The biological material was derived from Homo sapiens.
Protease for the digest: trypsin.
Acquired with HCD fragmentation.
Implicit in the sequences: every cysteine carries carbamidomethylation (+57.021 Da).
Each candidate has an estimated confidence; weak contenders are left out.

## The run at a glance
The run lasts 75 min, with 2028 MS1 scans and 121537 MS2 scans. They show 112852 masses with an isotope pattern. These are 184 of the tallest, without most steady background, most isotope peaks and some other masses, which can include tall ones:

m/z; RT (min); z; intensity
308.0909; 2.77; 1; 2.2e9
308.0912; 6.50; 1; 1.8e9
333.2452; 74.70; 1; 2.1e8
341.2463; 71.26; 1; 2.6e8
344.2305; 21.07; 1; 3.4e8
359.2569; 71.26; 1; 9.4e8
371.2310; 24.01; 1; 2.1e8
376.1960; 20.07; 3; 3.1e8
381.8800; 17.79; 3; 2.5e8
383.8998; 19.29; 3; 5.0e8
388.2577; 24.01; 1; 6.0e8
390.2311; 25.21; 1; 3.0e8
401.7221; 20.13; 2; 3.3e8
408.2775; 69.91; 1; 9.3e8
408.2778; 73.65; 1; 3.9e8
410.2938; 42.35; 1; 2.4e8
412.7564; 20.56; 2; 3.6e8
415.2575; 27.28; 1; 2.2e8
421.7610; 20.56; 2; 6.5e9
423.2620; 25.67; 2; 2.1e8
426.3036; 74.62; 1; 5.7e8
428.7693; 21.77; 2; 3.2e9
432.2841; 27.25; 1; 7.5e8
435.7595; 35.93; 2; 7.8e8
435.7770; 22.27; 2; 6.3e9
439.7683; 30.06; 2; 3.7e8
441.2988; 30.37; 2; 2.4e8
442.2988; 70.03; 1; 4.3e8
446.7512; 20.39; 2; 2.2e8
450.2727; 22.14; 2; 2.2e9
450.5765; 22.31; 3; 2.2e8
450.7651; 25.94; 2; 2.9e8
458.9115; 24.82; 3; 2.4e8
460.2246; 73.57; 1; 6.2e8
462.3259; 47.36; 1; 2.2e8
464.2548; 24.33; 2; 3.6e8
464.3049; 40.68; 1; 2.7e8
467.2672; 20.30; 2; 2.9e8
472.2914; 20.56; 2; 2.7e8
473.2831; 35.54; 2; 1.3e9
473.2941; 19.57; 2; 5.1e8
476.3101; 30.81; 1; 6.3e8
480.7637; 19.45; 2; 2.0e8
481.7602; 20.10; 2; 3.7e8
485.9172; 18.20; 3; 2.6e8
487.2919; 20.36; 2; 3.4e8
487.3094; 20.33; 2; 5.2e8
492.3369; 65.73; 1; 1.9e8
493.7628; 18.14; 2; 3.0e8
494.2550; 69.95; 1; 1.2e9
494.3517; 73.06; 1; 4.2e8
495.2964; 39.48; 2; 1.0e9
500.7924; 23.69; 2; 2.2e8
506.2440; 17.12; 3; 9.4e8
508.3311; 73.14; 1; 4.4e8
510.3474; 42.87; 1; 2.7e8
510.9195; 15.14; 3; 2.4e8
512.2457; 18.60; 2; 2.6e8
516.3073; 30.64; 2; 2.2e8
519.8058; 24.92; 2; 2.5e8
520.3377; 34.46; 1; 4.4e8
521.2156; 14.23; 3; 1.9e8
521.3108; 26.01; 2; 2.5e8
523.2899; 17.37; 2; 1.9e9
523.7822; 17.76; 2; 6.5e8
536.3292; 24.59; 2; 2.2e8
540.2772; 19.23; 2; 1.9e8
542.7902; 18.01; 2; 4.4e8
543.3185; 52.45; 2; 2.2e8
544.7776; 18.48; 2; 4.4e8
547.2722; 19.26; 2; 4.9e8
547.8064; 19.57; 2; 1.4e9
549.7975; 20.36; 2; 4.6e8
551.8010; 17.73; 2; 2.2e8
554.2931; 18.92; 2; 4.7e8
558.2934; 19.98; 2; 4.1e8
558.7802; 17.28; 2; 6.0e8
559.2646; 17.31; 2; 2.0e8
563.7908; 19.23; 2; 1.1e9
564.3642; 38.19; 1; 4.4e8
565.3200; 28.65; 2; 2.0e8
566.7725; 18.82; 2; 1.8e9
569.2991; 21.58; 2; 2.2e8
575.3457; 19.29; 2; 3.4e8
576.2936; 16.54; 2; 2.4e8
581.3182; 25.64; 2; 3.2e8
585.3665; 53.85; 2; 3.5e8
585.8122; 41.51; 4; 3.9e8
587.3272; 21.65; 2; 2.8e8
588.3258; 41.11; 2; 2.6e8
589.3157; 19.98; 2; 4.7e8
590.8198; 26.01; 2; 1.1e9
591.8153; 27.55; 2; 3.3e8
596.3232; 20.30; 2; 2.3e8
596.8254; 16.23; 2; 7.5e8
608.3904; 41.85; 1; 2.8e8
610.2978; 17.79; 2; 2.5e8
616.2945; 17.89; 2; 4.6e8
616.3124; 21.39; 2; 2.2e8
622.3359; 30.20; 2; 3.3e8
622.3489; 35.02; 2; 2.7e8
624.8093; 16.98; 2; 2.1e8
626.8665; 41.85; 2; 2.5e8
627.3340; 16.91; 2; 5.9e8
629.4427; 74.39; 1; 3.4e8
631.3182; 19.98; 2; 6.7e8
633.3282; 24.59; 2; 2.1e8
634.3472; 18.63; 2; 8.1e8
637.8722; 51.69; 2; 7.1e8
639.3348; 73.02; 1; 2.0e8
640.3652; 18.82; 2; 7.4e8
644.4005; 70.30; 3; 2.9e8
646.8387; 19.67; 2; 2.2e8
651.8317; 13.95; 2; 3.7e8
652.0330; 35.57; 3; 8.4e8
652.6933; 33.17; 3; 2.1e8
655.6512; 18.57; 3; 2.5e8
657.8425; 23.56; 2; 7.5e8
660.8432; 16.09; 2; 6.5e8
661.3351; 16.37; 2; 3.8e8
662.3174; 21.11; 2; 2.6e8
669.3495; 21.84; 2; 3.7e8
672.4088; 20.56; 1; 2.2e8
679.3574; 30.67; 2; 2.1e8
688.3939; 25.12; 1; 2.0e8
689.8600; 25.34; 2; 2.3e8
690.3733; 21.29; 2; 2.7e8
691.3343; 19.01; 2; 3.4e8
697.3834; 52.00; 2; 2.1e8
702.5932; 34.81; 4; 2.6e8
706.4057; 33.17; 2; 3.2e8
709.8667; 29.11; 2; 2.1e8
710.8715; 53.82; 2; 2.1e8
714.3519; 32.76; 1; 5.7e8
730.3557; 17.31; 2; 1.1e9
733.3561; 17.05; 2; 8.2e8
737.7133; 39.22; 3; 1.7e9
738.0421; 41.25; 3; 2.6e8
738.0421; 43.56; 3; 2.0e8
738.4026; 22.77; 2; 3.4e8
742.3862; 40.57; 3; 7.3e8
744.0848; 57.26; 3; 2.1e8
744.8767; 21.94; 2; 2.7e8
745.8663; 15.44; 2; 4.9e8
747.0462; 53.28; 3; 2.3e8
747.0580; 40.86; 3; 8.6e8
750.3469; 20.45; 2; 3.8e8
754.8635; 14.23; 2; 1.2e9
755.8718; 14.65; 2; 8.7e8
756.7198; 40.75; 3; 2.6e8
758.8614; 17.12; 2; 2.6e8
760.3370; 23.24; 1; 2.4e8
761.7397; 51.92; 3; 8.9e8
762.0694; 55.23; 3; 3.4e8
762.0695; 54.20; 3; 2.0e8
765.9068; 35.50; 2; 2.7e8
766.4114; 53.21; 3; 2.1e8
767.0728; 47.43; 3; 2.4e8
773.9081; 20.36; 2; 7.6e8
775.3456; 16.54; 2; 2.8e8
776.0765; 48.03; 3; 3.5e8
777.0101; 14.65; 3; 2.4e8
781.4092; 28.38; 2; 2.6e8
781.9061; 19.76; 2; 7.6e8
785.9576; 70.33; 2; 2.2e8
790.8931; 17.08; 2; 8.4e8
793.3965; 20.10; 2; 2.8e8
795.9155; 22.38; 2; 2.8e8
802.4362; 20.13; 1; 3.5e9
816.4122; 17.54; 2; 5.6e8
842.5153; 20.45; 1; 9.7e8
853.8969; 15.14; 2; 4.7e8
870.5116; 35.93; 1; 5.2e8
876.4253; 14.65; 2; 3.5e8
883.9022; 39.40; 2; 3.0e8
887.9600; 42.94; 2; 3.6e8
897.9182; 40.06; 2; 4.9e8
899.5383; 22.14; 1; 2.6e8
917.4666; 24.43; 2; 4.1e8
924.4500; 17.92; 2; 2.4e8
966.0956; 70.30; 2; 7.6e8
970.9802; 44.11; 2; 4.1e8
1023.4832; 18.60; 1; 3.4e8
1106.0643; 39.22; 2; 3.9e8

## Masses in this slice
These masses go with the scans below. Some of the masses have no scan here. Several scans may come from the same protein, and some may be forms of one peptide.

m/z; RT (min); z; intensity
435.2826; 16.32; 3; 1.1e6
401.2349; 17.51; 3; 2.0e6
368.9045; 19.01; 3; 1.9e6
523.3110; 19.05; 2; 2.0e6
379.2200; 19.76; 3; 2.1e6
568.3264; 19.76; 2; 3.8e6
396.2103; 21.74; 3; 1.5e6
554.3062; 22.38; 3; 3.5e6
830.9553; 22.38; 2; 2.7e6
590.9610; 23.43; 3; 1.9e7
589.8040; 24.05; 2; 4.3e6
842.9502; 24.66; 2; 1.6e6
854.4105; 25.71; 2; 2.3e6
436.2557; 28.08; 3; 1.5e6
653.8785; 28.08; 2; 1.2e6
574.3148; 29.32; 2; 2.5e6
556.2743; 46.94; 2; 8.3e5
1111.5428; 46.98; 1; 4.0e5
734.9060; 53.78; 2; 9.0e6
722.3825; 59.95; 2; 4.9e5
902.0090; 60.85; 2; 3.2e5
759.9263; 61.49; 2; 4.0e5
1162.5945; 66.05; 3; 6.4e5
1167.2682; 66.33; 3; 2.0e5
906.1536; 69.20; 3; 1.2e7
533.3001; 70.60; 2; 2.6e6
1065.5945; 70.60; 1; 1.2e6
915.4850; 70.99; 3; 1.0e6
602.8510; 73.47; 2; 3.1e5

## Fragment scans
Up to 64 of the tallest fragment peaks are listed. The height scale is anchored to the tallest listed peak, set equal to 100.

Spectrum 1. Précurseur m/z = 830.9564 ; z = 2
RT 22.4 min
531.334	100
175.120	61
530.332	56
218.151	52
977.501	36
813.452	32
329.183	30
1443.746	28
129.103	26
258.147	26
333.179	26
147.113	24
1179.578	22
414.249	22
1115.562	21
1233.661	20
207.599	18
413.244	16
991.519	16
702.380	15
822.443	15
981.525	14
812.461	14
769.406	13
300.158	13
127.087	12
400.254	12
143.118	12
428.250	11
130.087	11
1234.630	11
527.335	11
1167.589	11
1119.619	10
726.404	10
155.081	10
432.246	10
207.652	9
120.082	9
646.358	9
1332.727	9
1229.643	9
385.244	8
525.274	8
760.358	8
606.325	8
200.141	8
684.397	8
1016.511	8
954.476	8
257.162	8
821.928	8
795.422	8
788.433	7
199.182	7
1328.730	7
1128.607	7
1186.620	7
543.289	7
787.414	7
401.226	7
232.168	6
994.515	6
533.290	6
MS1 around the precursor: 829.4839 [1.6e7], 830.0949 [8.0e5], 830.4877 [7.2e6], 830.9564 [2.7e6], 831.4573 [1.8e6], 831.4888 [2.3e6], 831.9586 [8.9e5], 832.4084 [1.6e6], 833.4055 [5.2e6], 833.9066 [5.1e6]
Sequence: TGVAVNK[+14.0157]PAEFTVDAK
Estimated confidence: 0.90
What each peak is: 147.113 -> y1+, 218.151 -> y2+, 333.179 -> y3+, 432.246 -> y4+, 533.290 -> y5+, 977.501 -> y9+, 1119.619 -> y10+, 1233.661 -> y11+, 1332.727 -> y12+, 702.380 -> y13++, 258.147 -> b3+, 329.183 -> b4+, 428.250 -> b5+, 684.397 -> b7+, 981.525 -> b10+, 1128.607 -> b11+, 1229.643 -> b12+, 1328.730 -> b13+, 1443.746 -> b14+, 129.103 -> y1-H2O+, 130.087 -> y1-NH3+, 200.141 -> y2-H2O+, 525.274 -> b6-NH3+, 606.325 -> b12-H2O++, 400.254 -> a5+, 821.928 -> prec-H2O++, 822.443 -> prec-NH3++, 120.082 -> imm F

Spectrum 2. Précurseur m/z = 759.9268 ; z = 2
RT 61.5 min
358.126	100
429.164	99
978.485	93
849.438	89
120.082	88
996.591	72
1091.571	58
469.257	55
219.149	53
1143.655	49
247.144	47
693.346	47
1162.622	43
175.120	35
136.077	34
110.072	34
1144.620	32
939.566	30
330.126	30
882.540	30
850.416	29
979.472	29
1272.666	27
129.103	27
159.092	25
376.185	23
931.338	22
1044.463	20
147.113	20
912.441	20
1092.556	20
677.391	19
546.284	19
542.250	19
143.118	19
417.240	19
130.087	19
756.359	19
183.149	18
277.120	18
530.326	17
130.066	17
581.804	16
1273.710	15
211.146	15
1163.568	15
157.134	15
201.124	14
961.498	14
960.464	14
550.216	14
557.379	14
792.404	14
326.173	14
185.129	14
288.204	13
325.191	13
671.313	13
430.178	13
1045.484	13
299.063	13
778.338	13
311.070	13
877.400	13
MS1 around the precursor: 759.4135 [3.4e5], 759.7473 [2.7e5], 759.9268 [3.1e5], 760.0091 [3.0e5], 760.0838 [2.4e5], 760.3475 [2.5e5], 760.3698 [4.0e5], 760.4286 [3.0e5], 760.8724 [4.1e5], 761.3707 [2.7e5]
Sequence: VFEFGGPEVLK[+27.9949]LR
Estimated confidence: 0.90
What each peak is: 175.120 -> y1+, 288.204 -> y2+, 557.379 -> y4+, 882.540 -> y7+, 939.566 -> y8+, 996.591 -> y9+, 1143.655 -> y10+, 247.144 -> b2+, 376.185 -> b3+, 219.149 -> a2+, 326.173 -> PEV internal, 120.082 -> imm F

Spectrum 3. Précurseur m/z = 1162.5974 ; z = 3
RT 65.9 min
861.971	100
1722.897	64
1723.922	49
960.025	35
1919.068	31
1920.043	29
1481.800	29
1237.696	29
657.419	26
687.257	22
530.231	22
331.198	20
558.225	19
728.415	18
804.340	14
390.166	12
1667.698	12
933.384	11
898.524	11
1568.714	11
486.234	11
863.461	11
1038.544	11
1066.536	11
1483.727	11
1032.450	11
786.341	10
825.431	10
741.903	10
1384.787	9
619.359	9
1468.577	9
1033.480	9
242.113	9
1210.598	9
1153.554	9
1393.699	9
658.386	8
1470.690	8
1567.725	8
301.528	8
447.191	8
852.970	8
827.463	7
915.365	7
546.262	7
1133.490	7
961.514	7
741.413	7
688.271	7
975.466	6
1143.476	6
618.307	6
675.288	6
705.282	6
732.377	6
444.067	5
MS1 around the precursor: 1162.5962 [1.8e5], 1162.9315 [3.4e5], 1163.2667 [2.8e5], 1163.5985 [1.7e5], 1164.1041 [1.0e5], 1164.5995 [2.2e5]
Sequence: EEGPYEVEVTYDGVPVPGSPFPLEAVAPTKPSK
Estimated confidence: 0.90
What each peak is: 331.198 -> y3+, 898.524 -> y9+, 1237.696 -> y12+, 619.359 -> y12++, 1384.787 -> y13+, 741.413 -> y14++, 861.971 -> y17++, 1919.068 -> y19+, 960.025 -> y19++, 705.282 -> b6+, 804.340 -> b7+, 933.384 -> b8+, 1032.450 -> b9+, 1133.490 -> b10+, 852.970 -> y17-H2O++, 558.225 -> b5-H2O+, 687.257 -> b6-H2O+, 786.341 -> b7-H2O+, 915.365 -> b8-H2O+, 242.113 -> PGS internal, 390.166 -> PYE internal, 486.234 -> PGSPF internal

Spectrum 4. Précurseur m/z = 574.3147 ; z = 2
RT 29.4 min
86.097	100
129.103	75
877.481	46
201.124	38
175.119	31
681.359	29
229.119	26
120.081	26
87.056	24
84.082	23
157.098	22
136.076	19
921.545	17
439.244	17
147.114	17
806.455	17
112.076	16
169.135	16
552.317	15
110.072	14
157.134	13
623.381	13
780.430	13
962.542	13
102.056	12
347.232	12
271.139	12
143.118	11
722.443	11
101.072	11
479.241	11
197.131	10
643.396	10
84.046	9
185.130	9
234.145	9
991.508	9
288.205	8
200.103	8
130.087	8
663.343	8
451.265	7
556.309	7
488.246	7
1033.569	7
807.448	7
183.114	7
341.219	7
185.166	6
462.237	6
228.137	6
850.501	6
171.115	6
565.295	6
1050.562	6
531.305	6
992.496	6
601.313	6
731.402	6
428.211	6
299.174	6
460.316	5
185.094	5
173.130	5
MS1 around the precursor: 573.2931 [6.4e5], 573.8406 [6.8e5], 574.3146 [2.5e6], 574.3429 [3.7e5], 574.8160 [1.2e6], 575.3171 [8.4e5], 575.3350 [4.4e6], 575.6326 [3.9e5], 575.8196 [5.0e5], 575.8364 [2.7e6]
Sequence: GVNPVETYIR
Estimated confidence: 0.99
What each peak is: 175.119 -> y1+, 288.205 -> y2+, 451.265 -> y3+, 552.317 -> y4+, 681.359 -> y5+, 780.430 -> y6+, 877.481 -> y7+, 439.244 -> y7++, 991.508 -> y8+, 157.098 -> b2+, 271.139 -> b3+, 663.343 -> y5-H2O+, 129.103 -> a2+, 565.295 -> prec-H2O++, 169.135 -> PV-CO internal, 197.131 -> PV internal, 201.124 -> VE-CO internal, 229.119 -> VE internal, 84.046 -> imm E-H2O, 86.097 -> imm L/I, 87.056 -> imm N, 102.056 -> imm E, 136.076 -> imm Y

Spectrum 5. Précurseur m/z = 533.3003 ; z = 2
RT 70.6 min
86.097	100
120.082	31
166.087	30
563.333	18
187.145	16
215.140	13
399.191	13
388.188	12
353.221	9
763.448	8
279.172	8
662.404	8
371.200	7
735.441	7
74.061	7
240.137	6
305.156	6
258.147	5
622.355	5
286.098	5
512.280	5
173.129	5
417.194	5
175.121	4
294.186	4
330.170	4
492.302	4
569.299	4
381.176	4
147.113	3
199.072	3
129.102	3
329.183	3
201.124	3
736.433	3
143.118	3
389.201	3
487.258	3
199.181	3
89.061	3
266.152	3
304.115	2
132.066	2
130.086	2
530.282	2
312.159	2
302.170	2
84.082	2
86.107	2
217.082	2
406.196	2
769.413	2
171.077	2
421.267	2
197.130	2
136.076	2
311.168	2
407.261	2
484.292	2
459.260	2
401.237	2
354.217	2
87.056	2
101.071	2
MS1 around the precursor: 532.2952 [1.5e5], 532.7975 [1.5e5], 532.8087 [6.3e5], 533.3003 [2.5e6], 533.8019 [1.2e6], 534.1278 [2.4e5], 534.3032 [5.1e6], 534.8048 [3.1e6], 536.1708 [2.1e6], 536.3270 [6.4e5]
Sequence: ESSIIGVTLF
Estimated confidence: 0.99
What each peak is: 166.087 -> y1+, 279.172 -> y2+, 217.082 -> b2+, 304.115 -> b3+, 417.194 -> b4+, 530.282 -> b5+, 199.072 -> b2-H2O+, 286.098 -> b3-H2O+, 399.191 -> b4-H2O+, 512.280 -> b5-H2O+, 569.299 -> b6-H2O+, 769.413 -> b8-H2O+, 389.201 -> a4+, 173.129 -> SI-CO internal, 187.145 -> TL-CO internal, 197.130 -> TL-H2O internal, 201.124 -> SI internal, 215.140 -> TL internal, 240.137 -> GVT-H2O internal, 258.147 -> GVT internal, 401.237 -> SSII internal, 74.061 -> imm T, 86.097 -> imm L/I, 120.082 -> imm F

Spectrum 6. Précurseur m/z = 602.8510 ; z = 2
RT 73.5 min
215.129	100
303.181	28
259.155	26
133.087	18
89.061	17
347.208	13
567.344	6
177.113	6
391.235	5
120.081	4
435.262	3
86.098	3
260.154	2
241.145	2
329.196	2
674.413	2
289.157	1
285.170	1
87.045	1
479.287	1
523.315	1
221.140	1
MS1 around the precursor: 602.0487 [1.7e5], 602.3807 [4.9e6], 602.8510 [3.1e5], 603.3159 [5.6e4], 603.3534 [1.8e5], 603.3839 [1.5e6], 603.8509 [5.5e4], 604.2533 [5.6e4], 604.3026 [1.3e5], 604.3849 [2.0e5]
Sequence: [+27.9949]-LFEISDIVIK
Estimated confidence: 0.40
What each peak is: 674.413 -> y6+, 289.157 -> b2+, 329.196 -> y6-NH3++, 86.098 -> imm L/I, 120.081 -> imm F

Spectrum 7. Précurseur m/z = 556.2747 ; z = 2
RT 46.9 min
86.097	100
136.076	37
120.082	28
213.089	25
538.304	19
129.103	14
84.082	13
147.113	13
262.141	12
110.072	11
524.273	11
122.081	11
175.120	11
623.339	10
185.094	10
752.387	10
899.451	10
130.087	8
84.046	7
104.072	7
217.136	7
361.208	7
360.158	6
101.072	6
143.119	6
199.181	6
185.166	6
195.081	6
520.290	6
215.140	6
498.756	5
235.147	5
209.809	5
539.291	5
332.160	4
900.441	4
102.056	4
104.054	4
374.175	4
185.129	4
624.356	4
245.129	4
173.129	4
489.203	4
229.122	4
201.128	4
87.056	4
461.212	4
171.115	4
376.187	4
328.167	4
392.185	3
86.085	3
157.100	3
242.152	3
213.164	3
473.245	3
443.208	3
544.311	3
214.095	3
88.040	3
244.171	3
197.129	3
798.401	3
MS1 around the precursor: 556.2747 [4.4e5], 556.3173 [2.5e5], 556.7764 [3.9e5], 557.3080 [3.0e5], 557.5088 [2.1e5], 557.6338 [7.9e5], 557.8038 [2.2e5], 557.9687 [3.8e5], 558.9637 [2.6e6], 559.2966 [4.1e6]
Sequence: [+27.9949]-SPFEVYVDK
Estimated confidence: 0.85
What each peak is: 147.113 -> y1+, 262.141 -> y2+, 361.208 -> y3+, 524.273 -> y4+, 623.339 -> y5+, 752.387 -> y6+, 899.451 -> y7+, 498.756 -> y8++, 213.089 -> b2+, 360.158 -> b3+, 489.203 -> b4+, 129.103 -> y1-H2O+, 130.087 -> y1-NH3+, 88.040 -> a1+, 185.094 -> a2+, 332.160 -> a3+, 374.175 -> PFE internal, 376.187 -> FEV internal, 392.185 -> EVY internal, 84.046 -> imm E-H2O, 84.082 -> imm K-NH3, 102.056 -> imm E, 120.082 -> imm F, 136.076 -> imm Y, 214.095 -> b2+ isotope

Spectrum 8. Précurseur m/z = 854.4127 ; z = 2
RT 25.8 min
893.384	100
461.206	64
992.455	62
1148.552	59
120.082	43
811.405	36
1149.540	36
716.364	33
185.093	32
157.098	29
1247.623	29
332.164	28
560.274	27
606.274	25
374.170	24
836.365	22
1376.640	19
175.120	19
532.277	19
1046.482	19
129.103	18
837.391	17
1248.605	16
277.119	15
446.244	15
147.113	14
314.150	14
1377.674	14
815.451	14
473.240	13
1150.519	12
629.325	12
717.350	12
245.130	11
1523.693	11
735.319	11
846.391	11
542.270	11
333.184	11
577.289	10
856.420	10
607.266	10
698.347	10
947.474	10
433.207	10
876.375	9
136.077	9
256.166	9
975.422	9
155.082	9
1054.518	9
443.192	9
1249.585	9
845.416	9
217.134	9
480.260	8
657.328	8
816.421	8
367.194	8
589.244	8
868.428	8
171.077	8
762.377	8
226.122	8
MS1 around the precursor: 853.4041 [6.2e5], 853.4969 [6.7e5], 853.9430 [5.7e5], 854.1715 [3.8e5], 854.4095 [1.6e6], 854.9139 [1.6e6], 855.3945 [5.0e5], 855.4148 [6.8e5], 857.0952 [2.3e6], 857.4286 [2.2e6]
Sequence: SPFEVK[+27.9949]VGTECGNQK
Estimated confidence: 0.90
What each peak is: 147.113 -> y1+, 446.244 -> y4+, 606.274 -> y5+, 735.319 -> y6+, 836.365 -> y7+, 893.384 -> y8+, 992.455 -> y9+, 1148.552 -> y10+, 1247.623 -> y11+, 1376.640 -> y12+, 1523.693 -> y13+, 762.377 -> y13++, 185.093 -> b2+, 332.164 -> b3+, 461.206 -> b4+, 560.274 -> b5+, 716.364 -> b6+, 815.451 -> b7+, 129.103 -> y1-H2O+, 589.244 -> y5-NH3+, 876.375 -> y8-NH3+, 975.422 -> y9-NH3+, 314.150 -> b3-H2O+, 443.192 -> b4-H2O+, 542.270 -> b5-H2O+, 698.347 -> b6-H2O+, 157.098 -> a2+, 845.416 -> prec-H2O++, 217.134 -> PF-CO internal, 245.130 -> PF internal, 256.166 -> VK[+27.9949] internal, 277.119 -> FE internal, 473.240 -> PFEV internal, 120.082 -> imm F

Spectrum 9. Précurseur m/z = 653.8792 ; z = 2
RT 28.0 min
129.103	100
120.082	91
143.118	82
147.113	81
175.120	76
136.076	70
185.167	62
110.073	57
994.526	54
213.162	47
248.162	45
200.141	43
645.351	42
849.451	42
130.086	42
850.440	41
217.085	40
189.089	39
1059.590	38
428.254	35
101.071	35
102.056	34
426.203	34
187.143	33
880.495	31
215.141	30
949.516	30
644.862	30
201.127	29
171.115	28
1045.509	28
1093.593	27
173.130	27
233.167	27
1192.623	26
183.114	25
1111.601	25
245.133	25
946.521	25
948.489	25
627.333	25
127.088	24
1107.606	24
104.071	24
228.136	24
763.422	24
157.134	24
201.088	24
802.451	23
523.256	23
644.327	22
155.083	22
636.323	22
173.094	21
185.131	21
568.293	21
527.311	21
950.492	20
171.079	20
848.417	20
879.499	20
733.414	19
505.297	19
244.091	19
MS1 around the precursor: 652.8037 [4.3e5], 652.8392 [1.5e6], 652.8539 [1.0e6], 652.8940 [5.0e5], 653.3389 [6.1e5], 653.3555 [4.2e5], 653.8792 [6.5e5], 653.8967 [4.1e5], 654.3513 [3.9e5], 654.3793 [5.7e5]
Sequence: GK[+14.0157]LDVQFSGLTK
Estimated confidence: 0.90
What each peak is: 147.113 -> y1+, 248.162 -> y2+, 505.297 -> y5+, 879.499 -> y8+, 994.526 -> y9+, 1107.606 -> y10+, 200.141 -> b2+, 428.254 -> b4+, 802.451 -> b7+, 1059.590 -> b10+, 129.103 -> y1-H2O+, 130.086 -> y1-NH3+, 183.114 -> b2-NH3+, 101.071 -> imm Q, 120.082 -> imm F

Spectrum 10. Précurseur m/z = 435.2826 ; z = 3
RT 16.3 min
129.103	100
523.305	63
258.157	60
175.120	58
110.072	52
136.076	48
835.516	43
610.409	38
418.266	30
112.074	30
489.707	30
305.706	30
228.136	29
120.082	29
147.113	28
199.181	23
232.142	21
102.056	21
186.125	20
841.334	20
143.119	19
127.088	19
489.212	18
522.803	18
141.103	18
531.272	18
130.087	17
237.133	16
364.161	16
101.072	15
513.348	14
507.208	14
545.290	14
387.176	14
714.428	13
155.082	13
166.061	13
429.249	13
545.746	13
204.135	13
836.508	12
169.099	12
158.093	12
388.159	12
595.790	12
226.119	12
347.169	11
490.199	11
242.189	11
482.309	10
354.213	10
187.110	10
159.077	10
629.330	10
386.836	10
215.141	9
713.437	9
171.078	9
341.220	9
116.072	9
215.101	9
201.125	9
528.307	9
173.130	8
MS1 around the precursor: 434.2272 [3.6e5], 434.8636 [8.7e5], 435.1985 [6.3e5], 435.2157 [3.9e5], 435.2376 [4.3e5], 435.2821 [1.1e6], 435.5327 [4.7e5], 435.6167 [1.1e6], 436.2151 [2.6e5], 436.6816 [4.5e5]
Sequence: [+27.9949]-AKLKPGAPLRPK
Estimated confidence: 0.50
Runners-up: AK[+27.9949]LKPGAPLRPK, 0.35
What each peak is (best match): 147.113 -> y1+, 513.348 -> y4+, 610.409 -> y5+, 305.706 -> y5++, 835.516 -> y8+, 418.266 -> y8++, 482.309 -> y9++, 228.136 -> b2+, 341.220 -> b3+, 129.103 -> y1-H2O+, 130.087 -> y1-NH3+

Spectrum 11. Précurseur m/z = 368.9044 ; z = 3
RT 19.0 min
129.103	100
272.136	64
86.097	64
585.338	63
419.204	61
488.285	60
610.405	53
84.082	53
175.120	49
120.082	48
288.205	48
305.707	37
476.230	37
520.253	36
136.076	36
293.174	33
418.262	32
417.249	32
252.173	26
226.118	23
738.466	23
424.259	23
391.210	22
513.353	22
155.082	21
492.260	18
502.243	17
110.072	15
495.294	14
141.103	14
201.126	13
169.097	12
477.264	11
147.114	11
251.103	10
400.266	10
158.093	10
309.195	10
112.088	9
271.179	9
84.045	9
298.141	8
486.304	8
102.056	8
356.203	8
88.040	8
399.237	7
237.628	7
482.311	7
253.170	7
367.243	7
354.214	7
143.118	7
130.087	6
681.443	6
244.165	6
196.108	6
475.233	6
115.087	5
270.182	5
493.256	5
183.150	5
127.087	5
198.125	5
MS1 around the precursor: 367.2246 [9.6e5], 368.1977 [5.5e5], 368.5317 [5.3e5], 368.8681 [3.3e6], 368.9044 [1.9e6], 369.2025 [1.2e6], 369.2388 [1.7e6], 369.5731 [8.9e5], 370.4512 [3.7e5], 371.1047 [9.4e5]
Sequence: [+27.9949]-LKPGAPLRPK
Estimated confidence: 0.75
What each peak is: 147.114 -> y1+, 244.165 -> y2+, 400.266 -> y3+, 513.353 -> y4+, 610.405 -> y5+, 305.707 -> y5++, 681.443 -> y6+, 738.466 -> y7+, 418.262 -> y8++, 482.311 -> y9++, 270.182 -> b2+, 424.259 -> b4+, 495.294 -> b5+, 129.103 -> y1-H2O+, 130.087 -> y1-NH3+, 252.173 -> b2-H2O+, 226.118 -> PGA internal, 354.214 -> KPGA internal, 84.082 -> imm K-NH3, 86.097 -> imm L/I, 112.088 -> imm R-NH3

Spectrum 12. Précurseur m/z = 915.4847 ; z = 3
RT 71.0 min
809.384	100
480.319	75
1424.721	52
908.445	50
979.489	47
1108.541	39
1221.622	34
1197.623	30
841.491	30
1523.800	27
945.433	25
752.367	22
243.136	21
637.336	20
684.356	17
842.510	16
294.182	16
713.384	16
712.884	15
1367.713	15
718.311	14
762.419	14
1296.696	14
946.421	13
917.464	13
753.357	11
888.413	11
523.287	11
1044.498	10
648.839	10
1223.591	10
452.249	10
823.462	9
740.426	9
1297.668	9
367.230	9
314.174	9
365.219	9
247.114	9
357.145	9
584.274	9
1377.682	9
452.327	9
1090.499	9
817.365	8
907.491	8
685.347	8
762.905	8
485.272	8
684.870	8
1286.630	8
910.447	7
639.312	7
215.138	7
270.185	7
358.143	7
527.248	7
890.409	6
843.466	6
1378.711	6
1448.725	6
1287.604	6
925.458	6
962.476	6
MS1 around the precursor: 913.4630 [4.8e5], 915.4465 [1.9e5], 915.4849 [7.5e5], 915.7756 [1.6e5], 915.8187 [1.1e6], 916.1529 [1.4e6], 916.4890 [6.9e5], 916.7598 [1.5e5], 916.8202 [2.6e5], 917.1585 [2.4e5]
Sequence: [+27.9949]-KPLLPYTPGSDVAGVIEAVGDNASAFK
Estimated confidence: 0.75
What each peak is: 294.182 -> y2+, 365.219 -> y3+, 452.249 -> y4+, 523.287 -> y5+, 637.336 -> y6+, 752.367 -> y7+, 809.384 -> y8+, 908.445 -> y9+, 979.489 -> y10+, 1108.541 -> y11+, 1221.622 -> y12+, 1377.682 -> y14+, 1448.725 -> y15+, 367.230 -> b3+, 480.319 -> b4+, 740.426 -> b6+, 841.491 -> b7+, 1197.623 -> b11+, 1296.696 -> b12+, 648.839 -> b12++, 1367.713 -> b13+, 684.356 -> b13++, 1424.721 -> b14+, 712.884 -> b14++, 1523.800 -> b15+, 762.419 -> b15++, 962.476 -> y10-NH3+, 1090.499 -> y11-H2O+, 823.462 -> b7-H2O+, 452.327 -> a4+, 215.138 -> IE-CO internal, 243.136 -> IE internal, 314.174 -> IEA internal, 527.248 -> PGSDVA internal, 713.384 -> b14++ isotope

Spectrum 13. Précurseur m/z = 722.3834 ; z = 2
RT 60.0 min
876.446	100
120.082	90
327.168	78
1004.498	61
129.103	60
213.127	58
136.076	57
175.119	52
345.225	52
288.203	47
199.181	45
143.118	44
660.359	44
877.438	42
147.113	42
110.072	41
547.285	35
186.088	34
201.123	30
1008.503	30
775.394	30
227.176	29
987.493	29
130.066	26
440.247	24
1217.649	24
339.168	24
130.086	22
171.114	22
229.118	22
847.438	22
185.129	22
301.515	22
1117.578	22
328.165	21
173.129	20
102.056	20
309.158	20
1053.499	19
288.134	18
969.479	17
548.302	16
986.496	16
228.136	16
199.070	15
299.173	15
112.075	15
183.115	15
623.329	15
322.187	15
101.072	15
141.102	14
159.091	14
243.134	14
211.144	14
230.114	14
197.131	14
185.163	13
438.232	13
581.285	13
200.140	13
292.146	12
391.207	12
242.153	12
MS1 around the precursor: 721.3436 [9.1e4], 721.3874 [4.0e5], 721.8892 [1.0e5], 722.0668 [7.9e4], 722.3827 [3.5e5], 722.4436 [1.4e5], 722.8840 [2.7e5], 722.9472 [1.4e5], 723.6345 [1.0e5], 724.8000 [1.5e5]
Sequence: [+27.9949]-IANLQTDLSDGLR
Estimated confidence: 0.85
What each peak is: 175.119 -> y1+, 288.203 -> y2+, 345.225 -> y3+, 547.285 -> y5+, 660.359 -> y6+, 775.394 -> y7+, 876.446 -> y8+, 1004.498 -> y9+, 1117.578 -> y10+, 213.127 -> b2+, 327.168 -> b3+, 440.247 -> b4+, 986.496 -> y9-H2O+, 987.493 -> y9-NH3+, 309.158 -> b3-H2O+, 185.129 -> a2+, 299.173 -> a3+, 101.072 -> imm Q

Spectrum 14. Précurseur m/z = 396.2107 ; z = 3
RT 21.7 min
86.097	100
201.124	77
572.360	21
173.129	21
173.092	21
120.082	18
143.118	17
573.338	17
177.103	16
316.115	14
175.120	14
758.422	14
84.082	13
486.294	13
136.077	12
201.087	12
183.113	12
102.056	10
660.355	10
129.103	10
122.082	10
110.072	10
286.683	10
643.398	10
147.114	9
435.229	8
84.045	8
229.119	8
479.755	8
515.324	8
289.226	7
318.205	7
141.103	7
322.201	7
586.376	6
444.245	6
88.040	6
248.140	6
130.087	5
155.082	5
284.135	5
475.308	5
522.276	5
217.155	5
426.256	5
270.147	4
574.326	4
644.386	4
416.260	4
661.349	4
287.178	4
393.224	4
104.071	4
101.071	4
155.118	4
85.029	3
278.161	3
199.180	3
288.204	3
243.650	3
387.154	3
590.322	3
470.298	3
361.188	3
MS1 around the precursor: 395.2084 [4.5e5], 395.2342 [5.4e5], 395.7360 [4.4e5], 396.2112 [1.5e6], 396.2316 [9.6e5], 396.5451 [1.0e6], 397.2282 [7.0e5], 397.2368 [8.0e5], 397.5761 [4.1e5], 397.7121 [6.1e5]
Sequence: DLAEDAPWK[+14.0157]K
Estimated confidence: 0.90
What each peak is: 147.114 -> y1+, 289.226 -> y2+, 475.308 -> y3+, 572.360 -> y4+, 286.683 -> y4++, 643.398 -> y5+, 322.201 -> y5++, 758.422 -> y6+, 444.245 -> y7++, 479.755 -> y8++, 229.119 -> b2+, 129.103 -> y1-H2O+, 130.087 -> y1-NH3+, 435.229 -> y7-H2O++, 88.040 -> a1+, 201.124 -> a2+, 173.092 -> AE-CO internal, 201.087 -> AE internal, 316.115 -> AED internal, 387.154 -> AEDA internal, 426.256 -> PWK[+14.0157] internal, 84.045 -> imm E-H2O, 84.082 -> imm K-NH3, 86.097 -> imm L/I, 102.056 -> imm E

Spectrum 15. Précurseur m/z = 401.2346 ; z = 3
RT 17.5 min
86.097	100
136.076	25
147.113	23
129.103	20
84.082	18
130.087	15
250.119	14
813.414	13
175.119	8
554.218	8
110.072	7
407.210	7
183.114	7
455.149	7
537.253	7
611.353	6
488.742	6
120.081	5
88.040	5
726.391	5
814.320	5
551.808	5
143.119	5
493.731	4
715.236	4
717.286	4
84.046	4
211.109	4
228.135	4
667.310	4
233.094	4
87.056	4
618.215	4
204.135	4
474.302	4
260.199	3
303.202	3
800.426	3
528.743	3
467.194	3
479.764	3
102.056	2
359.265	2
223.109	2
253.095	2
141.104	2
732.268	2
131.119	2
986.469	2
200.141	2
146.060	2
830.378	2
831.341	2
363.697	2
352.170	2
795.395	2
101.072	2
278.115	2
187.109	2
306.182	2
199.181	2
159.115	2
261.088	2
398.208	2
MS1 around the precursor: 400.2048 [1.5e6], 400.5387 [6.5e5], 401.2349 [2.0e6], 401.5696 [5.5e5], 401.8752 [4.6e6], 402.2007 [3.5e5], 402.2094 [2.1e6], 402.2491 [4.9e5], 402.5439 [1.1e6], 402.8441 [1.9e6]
Sequence: VSGLGEK[+14.0157]VDVGK
Estimated confidence: 0.25
Runners-up: VSGLGE[+14.0157]KVDVGK, 0.05; VSGLGEKVD[+14.0157]VGK, 0.05
What each peak is (best match): 147.113 -> y1+, 204.135 -> y2+, 303.202 -> y3+, 551.808 -> y11++, 187.109 -> b2+, 129.103 -> y1-H2O+, 130.087 -> y1-NH3+, 159.115 -> a2+, 228.135 -> GLG internal, 84.046 -> imm E-H2O, 84.082 -> imm K-NH3, 86.097 -> imm L/I, 88.040 -> imm D, 102.056 -> imm E

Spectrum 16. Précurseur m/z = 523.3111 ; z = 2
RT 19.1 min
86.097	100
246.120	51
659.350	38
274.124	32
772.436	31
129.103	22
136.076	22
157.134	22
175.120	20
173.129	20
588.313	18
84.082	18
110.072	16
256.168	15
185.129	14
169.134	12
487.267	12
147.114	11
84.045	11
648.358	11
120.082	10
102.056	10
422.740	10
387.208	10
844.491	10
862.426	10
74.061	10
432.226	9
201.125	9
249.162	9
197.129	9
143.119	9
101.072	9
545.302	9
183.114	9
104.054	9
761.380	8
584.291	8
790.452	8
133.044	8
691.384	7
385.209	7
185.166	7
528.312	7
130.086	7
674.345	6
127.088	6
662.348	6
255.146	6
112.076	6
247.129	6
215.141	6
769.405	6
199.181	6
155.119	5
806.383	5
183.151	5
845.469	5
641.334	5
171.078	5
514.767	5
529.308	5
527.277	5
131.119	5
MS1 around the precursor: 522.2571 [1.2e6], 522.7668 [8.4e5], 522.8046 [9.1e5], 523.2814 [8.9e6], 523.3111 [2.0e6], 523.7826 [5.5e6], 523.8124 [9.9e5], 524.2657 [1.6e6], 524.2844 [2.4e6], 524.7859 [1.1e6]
Sequence: VK[+27.9949]VYGPGVAK
Estimated confidence: 0.25
Runners-up: [+27.9949]-VKVYGPGVAK, 0.10
What each peak is (best match): 147.114 -> y1+, 528.312 -> y6+, 691.384 -> y7+, 790.452 -> y8+, 256.168 -> b2+, 129.103 -> y1-H2O+, 130.086 -> y1-NH3+, 201.125 -> y2-NH3+, 84.082 -> imm K-NH3, 136.076 -> imm Y

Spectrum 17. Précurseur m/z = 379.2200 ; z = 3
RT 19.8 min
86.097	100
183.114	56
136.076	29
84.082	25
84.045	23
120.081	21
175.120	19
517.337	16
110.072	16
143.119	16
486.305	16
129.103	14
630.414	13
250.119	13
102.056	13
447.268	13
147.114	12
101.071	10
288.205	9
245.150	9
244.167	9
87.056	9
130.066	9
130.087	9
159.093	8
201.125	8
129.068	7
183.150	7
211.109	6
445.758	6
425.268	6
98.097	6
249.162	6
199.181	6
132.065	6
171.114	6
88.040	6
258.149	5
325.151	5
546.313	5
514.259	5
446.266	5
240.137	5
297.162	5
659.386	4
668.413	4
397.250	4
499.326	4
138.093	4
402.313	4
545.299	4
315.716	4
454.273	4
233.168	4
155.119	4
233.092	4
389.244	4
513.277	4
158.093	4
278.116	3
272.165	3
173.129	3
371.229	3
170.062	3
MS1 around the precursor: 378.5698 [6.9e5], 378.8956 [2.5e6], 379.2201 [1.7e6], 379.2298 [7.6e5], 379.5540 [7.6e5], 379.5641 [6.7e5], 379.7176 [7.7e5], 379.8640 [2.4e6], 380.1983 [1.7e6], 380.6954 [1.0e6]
Sequence: EVNYIDK[+14.0157]IK
Estimated confidence: 0.85
What each peak is: 147.114 -> y1+, 402.313 -> y3+, 517.337 -> y4+, 630.414 -> y5+, 315.716 -> y5++, 397.250 -> y6++, 454.273 -> y7++, 129.103 -> y1-H2O+, 130.087 -> y1-NH3+, 499.326 -> y4-H2O+, 445.758 -> y7-NH3++, 211.109 -> b2-H2O+, 325.151 -> b3-H2O+, 102.056 -> a1+, 201.125 -> a2+, 84.045 -> imm E-H2O, 84.082 -> imm K-NH3, 86.097 -> imm L/I, 87.056 -> imm N, 88.040 -> imm D, 136.076 -> imm Y

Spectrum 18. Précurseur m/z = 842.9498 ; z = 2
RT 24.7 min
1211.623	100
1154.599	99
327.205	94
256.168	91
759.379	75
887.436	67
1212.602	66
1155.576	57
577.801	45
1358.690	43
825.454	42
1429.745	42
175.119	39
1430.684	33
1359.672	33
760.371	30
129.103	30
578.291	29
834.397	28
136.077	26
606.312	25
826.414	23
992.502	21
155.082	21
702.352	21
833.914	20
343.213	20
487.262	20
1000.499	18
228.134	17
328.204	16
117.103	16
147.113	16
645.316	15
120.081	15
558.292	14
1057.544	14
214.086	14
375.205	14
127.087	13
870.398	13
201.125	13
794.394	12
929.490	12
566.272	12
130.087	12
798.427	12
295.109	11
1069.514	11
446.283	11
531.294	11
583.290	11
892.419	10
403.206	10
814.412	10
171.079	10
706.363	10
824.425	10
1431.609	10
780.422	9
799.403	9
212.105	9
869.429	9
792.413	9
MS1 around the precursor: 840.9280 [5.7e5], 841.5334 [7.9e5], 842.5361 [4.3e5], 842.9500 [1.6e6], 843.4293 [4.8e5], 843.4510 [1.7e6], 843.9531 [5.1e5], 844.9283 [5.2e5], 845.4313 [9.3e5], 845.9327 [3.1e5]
Sequence: VK[+27.9949]AFGPGLQGGSAGSPAR
Estimated confidence: 0.65
Runners-up: [+27.9949]-VKAFGPGLQGGSAGSPAR, 0.20
What each peak is (best match): 175.119 -> y1+, 343.213 -> y3+, 487.262 -> y5+, 558.292 -> y6+, 702.352 -> y8+, 759.379 -> y9+, 887.436 -> y10+, 1057.544 -> y12+, 1154.599 -> y13+, 577.801 -> y13++, 1211.623 -> y14+, 606.312 -> y14++, 1358.690 -> y15+, 1429.745 -> y16+, 256.168 -> b2+, 327.205 -> b3+, 531.294 -> b5+, 869.429 -> y10-H2O+, 870.398 -> y10-NH3+, 706.363 -> y16-H2O++, 127.087 -> GP-CO internal, 155.082 -> GP internal, 212.105 -> GPG internal, 228.134 -> K[+27.9949]A internal, 375.205 -> K[+27.9949]AF internal, 120.081 -> imm F

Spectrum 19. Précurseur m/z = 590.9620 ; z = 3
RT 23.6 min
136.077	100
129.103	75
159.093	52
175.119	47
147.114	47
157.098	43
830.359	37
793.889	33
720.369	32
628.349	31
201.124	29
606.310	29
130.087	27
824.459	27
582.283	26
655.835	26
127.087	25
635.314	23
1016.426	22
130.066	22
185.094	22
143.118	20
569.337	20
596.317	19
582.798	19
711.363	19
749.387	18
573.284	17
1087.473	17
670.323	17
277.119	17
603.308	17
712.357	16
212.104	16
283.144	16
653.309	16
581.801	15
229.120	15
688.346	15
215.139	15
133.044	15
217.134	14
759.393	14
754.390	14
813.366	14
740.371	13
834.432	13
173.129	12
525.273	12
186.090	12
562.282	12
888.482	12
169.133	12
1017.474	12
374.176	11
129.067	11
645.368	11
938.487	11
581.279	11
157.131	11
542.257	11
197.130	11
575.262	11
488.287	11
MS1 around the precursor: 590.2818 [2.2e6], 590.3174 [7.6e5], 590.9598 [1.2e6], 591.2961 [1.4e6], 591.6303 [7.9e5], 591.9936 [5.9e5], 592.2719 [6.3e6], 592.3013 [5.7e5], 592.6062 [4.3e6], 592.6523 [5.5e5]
Sequence: SPFEVYVDK[+14.0157]SQGDASK
Estimated confidence: 0.30
Runners-up: SPFEVYVDKSQGD[+14.0157]ASK, 0.05
What each peak is (best match): 147.114 -> y1+, 834.432 -> y8+, 606.310 -> y11++, 655.835 -> y12++, 793.889 -> y14++, 185.094 -> b2+, 129.103 -> y1-H2O+, 130.087 -> y1-NH3+, 542.257 -> b5-H2O+, 157.098 -> a2+, 374.176 -> PFE internal, 136.077 -> imm Y

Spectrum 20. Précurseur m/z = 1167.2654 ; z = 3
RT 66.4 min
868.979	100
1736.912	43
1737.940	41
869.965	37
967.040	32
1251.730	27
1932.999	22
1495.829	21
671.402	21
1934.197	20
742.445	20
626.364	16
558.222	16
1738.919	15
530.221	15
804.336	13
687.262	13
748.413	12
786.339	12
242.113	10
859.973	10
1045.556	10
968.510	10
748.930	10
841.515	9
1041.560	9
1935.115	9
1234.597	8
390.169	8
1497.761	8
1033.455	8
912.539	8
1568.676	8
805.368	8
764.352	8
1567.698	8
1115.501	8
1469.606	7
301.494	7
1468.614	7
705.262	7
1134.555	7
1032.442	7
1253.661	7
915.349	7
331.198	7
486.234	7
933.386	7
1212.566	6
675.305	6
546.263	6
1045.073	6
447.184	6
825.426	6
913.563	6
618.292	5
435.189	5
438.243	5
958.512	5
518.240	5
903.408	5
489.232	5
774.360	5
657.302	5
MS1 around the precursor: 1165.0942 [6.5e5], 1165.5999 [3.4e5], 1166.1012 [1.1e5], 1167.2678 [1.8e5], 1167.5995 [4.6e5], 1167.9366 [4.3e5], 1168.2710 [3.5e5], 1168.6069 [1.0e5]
Sequence: EEGPYEVEVTYDGVPVPGSPFPLEAVAPTK[+14.0157]PSK
Estimated confidence: 0.40
What each peak is: 331.198 -> y3+, 671.402 -> y6+, 742.445 -> y7+, 841.515 -> y8+, 912.539 -> y9+, 1251.730 -> y12+, 626.364 -> y12++, 1495.829 -> y14+, 868.979 -> y17++, 967.040 -> y19++, 1045.073 -> y21++, 705.262 -> b6+, 804.336 -> b7+, 933.386 -> b8+, 1032.442 -> b9+, 1468.614 -> b13+, 1567.698 -> b14+, 859.973 -> y17-H2O++, 958.512 -> y19-NH3++, 558.222 -> b5-H2O+, 687.262 -> b6-H2O+, 786.339 -> b7-H2O+, 1115.501 -> b10-H2O+, 242.113 -> PGS internal, 435.189 -> YDGV internal, 447.184 -> EGPY internal, 486.234 -> PGSPF internal, 489.232 -> PYEV internal, 1033.455 -> b9+ isotope, 1469.606 -> b13+ isotope

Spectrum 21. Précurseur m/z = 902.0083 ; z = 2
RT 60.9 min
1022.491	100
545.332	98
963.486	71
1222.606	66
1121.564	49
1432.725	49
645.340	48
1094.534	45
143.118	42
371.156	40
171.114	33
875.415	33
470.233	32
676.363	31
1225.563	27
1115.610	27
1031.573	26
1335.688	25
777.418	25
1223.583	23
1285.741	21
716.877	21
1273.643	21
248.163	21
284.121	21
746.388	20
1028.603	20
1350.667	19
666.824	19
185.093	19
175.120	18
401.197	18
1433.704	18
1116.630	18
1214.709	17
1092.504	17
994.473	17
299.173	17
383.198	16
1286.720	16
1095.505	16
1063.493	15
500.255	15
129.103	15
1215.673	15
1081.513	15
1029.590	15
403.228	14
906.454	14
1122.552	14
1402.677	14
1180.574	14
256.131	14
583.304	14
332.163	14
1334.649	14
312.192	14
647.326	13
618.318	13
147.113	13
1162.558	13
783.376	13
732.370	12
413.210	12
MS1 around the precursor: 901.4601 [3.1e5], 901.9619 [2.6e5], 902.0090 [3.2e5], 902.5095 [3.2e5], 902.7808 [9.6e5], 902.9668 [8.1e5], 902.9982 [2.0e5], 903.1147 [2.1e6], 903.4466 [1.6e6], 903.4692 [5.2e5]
Sequence: SPFSVAVSPSLDLSK[+27.9949]IK
Estimated confidence: 0.25
Runners-up: SPFSVAVSPSLDLSKIK[+27.9949], 0.05
What each peak is (best match): 147.113 -> y1+, 1028.603 -> y9+, 1214.709 -> y11+, 1285.741 -> y12+, 185.093 -> b2+, 332.163 -> b3+, 129.103 -> y1-H2O+, 500.255 -> b5-H2O+

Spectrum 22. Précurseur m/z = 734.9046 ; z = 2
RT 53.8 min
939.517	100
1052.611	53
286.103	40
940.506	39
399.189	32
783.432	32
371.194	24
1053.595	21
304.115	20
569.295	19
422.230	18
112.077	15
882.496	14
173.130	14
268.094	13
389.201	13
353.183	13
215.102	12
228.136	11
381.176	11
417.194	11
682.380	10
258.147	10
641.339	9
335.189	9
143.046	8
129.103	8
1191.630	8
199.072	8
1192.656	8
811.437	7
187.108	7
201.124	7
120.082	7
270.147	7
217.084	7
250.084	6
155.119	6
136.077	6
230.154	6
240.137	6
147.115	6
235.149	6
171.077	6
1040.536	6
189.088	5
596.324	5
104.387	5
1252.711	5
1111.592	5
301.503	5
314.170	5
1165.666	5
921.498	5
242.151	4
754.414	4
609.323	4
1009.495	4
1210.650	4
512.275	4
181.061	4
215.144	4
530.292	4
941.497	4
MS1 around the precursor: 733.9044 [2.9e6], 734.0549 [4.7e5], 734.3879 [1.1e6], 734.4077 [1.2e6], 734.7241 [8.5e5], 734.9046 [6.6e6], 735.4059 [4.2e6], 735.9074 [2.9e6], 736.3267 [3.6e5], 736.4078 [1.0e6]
Relative to scan 5, this peptide measures about 403.21 Da heavier. Shared peaks include that scan's b2+, b3+, b4+ and b5+. Shifted by that mass: that scan's y1+ to 569.295 (y5+ here), y2+ to 682.380 (y6+ here).
Sequence: ESSIIGVTLFSSTK
Estimated confidence: 0.99
What each peak is: 147.115 -> y1+, 335.189 -> y3+, 422.230 -> y4+, 569.295 -> y5+, 682.380 -> y6+, 783.432 -> y7+, 882.496 -> y8+, 939.517 -> y9+, 1052.611 -> y10+, 1165.666 -> y11+, 1252.711 -> y12+, 217.084 -> b2+, 304.115 -> b3+, 417.194 -> b4+, 530.292 -> b5+, 129.103 -> y1-H2O+, 230.154 -> y2-H2O+, 921.498 -> y9-H2O+, 199.072 -> b2-H2O+, 286.103 -> b3-H2O+, 399.189 -> b4-H2O+, 512.275 -> b5-H2O+, 189.088 -> a2+, 389.201 -> a4+, 173.130 -> SI-CO internal, 201.124 -> SI internal, 258.147 -> GVT internal, 120.082 -> imm F

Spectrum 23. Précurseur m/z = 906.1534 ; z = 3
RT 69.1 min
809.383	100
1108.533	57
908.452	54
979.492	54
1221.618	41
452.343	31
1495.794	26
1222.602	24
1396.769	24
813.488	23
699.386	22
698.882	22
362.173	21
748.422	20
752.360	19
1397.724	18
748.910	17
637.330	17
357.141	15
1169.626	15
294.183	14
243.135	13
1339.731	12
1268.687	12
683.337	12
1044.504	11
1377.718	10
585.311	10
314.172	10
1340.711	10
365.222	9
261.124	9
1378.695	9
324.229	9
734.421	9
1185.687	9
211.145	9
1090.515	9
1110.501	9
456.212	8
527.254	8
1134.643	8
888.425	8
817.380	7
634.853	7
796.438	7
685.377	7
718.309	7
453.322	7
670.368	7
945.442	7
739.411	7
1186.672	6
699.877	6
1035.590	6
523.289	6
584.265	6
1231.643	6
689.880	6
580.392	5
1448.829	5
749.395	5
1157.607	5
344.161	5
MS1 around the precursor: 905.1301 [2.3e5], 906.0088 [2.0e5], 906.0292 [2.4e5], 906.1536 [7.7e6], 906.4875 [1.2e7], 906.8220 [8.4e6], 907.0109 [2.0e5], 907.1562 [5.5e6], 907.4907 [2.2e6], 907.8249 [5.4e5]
Sequence: KPLLPYTPGSDVAGVIEAVGDNASAFK
Estimated confidence: 0.99
What each peak is: 294.183 -> y2+, 365.222 -> y3+, 523.289 -> y5+, 637.330 -> y6+, 752.360 -> y7+, 809.383 -> y8+, 908.452 -> y9+, 979.492 -> y10+, 1108.533 -> y11+, 1221.618 -> y12+, 1377.718 -> y14+, 813.488 -> b7+, 1169.626 -> b11+, 585.311 -> b11++, 1268.687 -> b12+, 634.853 -> b12++, 1339.731 -> b13+, 670.368 -> b13++, 1396.769 -> b14+, 698.882 -> b14++, 748.422 -> b15++, 1090.515 -> y11-H2O+, 689.880 -> b14-H2O++, 739.411 -> b15-H2O++, 796.438 -> b16-NH3++, 211.145 -> PL internal, 243.135 -> IE internal, 261.124 -> PY internal, 314.172 -> IEA internal, 324.229 -> PLL internal, 344.161 -> NASA internal, 357.141 -> PGSD internal, 362.173 -> PYT internal, 456.212 -> PGSDV internal, 699.386 -> b14++ isotope

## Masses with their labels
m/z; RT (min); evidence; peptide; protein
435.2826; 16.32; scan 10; [+27.9949]-AKLKPGAPLRPK (site uncertain); FLNA
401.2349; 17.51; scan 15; VSGLGEK[+14.0157]VDVGK (only a guess); FLNA, if the peptide is right
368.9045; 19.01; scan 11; [+27.9949]-LKPGAPLRPK (uncertain); FLNA, if the peptide is right
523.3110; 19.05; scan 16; VK[+27.9949]VYGPGVAK (only a guess); FLNA, if the peptide is right
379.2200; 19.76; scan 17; EVNYIDK[+14.0157]IK; CRYZ
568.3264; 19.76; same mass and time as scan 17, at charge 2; EVNYIDK[+14.0157]IK; CRYZ
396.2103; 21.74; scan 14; DLAEDAPWK[+14.0157]K; FLNA (or a close relative)
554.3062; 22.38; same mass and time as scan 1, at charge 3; TGVAVNK[+14.0157]PAEFTVDAK; FLNA
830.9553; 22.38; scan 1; TGVAVNK[+14.0157]PAEFTVDAK; FLNA
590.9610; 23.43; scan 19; SPFEVYVDK[+14.0157]SQGDASK (only a guess); FLNA, if the peptide is right
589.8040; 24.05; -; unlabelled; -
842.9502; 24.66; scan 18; VK[+27.9949]AFGPGLQGGSAGSPAR (site uncertain); FLNA
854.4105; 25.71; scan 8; SPFEVK[+27.9949]VGTECGNQK; FLNA
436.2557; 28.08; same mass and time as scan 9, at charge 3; GK[+14.0157]LDVQFSGLTK; FLNA
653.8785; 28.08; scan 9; GK[+14.0157]LDVQFSGLTK; FLNA
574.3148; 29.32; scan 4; GVNPVETYIR; CRYZ
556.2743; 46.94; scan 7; [+27.9949]-SPFEVYVDK; FLNA
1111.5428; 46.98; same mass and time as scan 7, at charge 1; [+27.9949]-SPFEVYVDK; FLNA
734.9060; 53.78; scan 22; ESSIIGVTLFSSTK; CRYZ
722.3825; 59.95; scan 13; [+27.9949]-IANLQTDLSDGLR; FLNA
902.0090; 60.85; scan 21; SPFSVAVSPSLDLSK[+27.9949]IK (only a guess); FLNA, if the peptide is right
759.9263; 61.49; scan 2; VFEFGGPEVLK[+27.9949]LR; CRYZ
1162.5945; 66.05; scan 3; EEGPYEVEVTYDGVPVPGSPFPLEAVAPTKPSK; FLNA
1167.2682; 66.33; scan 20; EEGPYEVEVTYDGVPVPGSPFPLEAVAPTK[+14.0157]PSK (only a guess); FLNA, if the peptide is right
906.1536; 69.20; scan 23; KPLLPYTPGSDVAGVIEAVGDNASAFK; CRYZ
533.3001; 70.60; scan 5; ESSIIGVTLF; CRYZ
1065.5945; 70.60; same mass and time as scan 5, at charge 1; ESSIIGVTLF; CRYZ
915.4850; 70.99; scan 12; [+27.9949]-KPLLPYTPGSDVAGVIEAVGDNASAFK (uncertain); CRYZ, if the peptide is right
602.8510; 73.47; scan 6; [+27.9949]-LFEISDIVIK (only a guess); FARSB, if the peptide is right

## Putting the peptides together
- Scans 1, 3, 7, 8, 9, 10, 13, 14 and 18: 9 peptides of Filamin-A (FLNA, P21333). These scans cover residues 34-43, 64-76, 267-278, 368-376, 564-578, 685-700, 905-916 and 1037-1087 of its 2647 residues. 1 of the peptides could also come from a close relative. Scans 11, 15, 16, 19, 20 and 21 may belong here too.
- Scans 2, 4, 5, 17, 22 and 23: 6 peptides of Quinone oxidoreductase (CRYZ, Q08257). These scans cover residues 13-25, 46-55, 62-88, 202-210 and 263-276 of its 329 residues. Scan 12 may belong here too.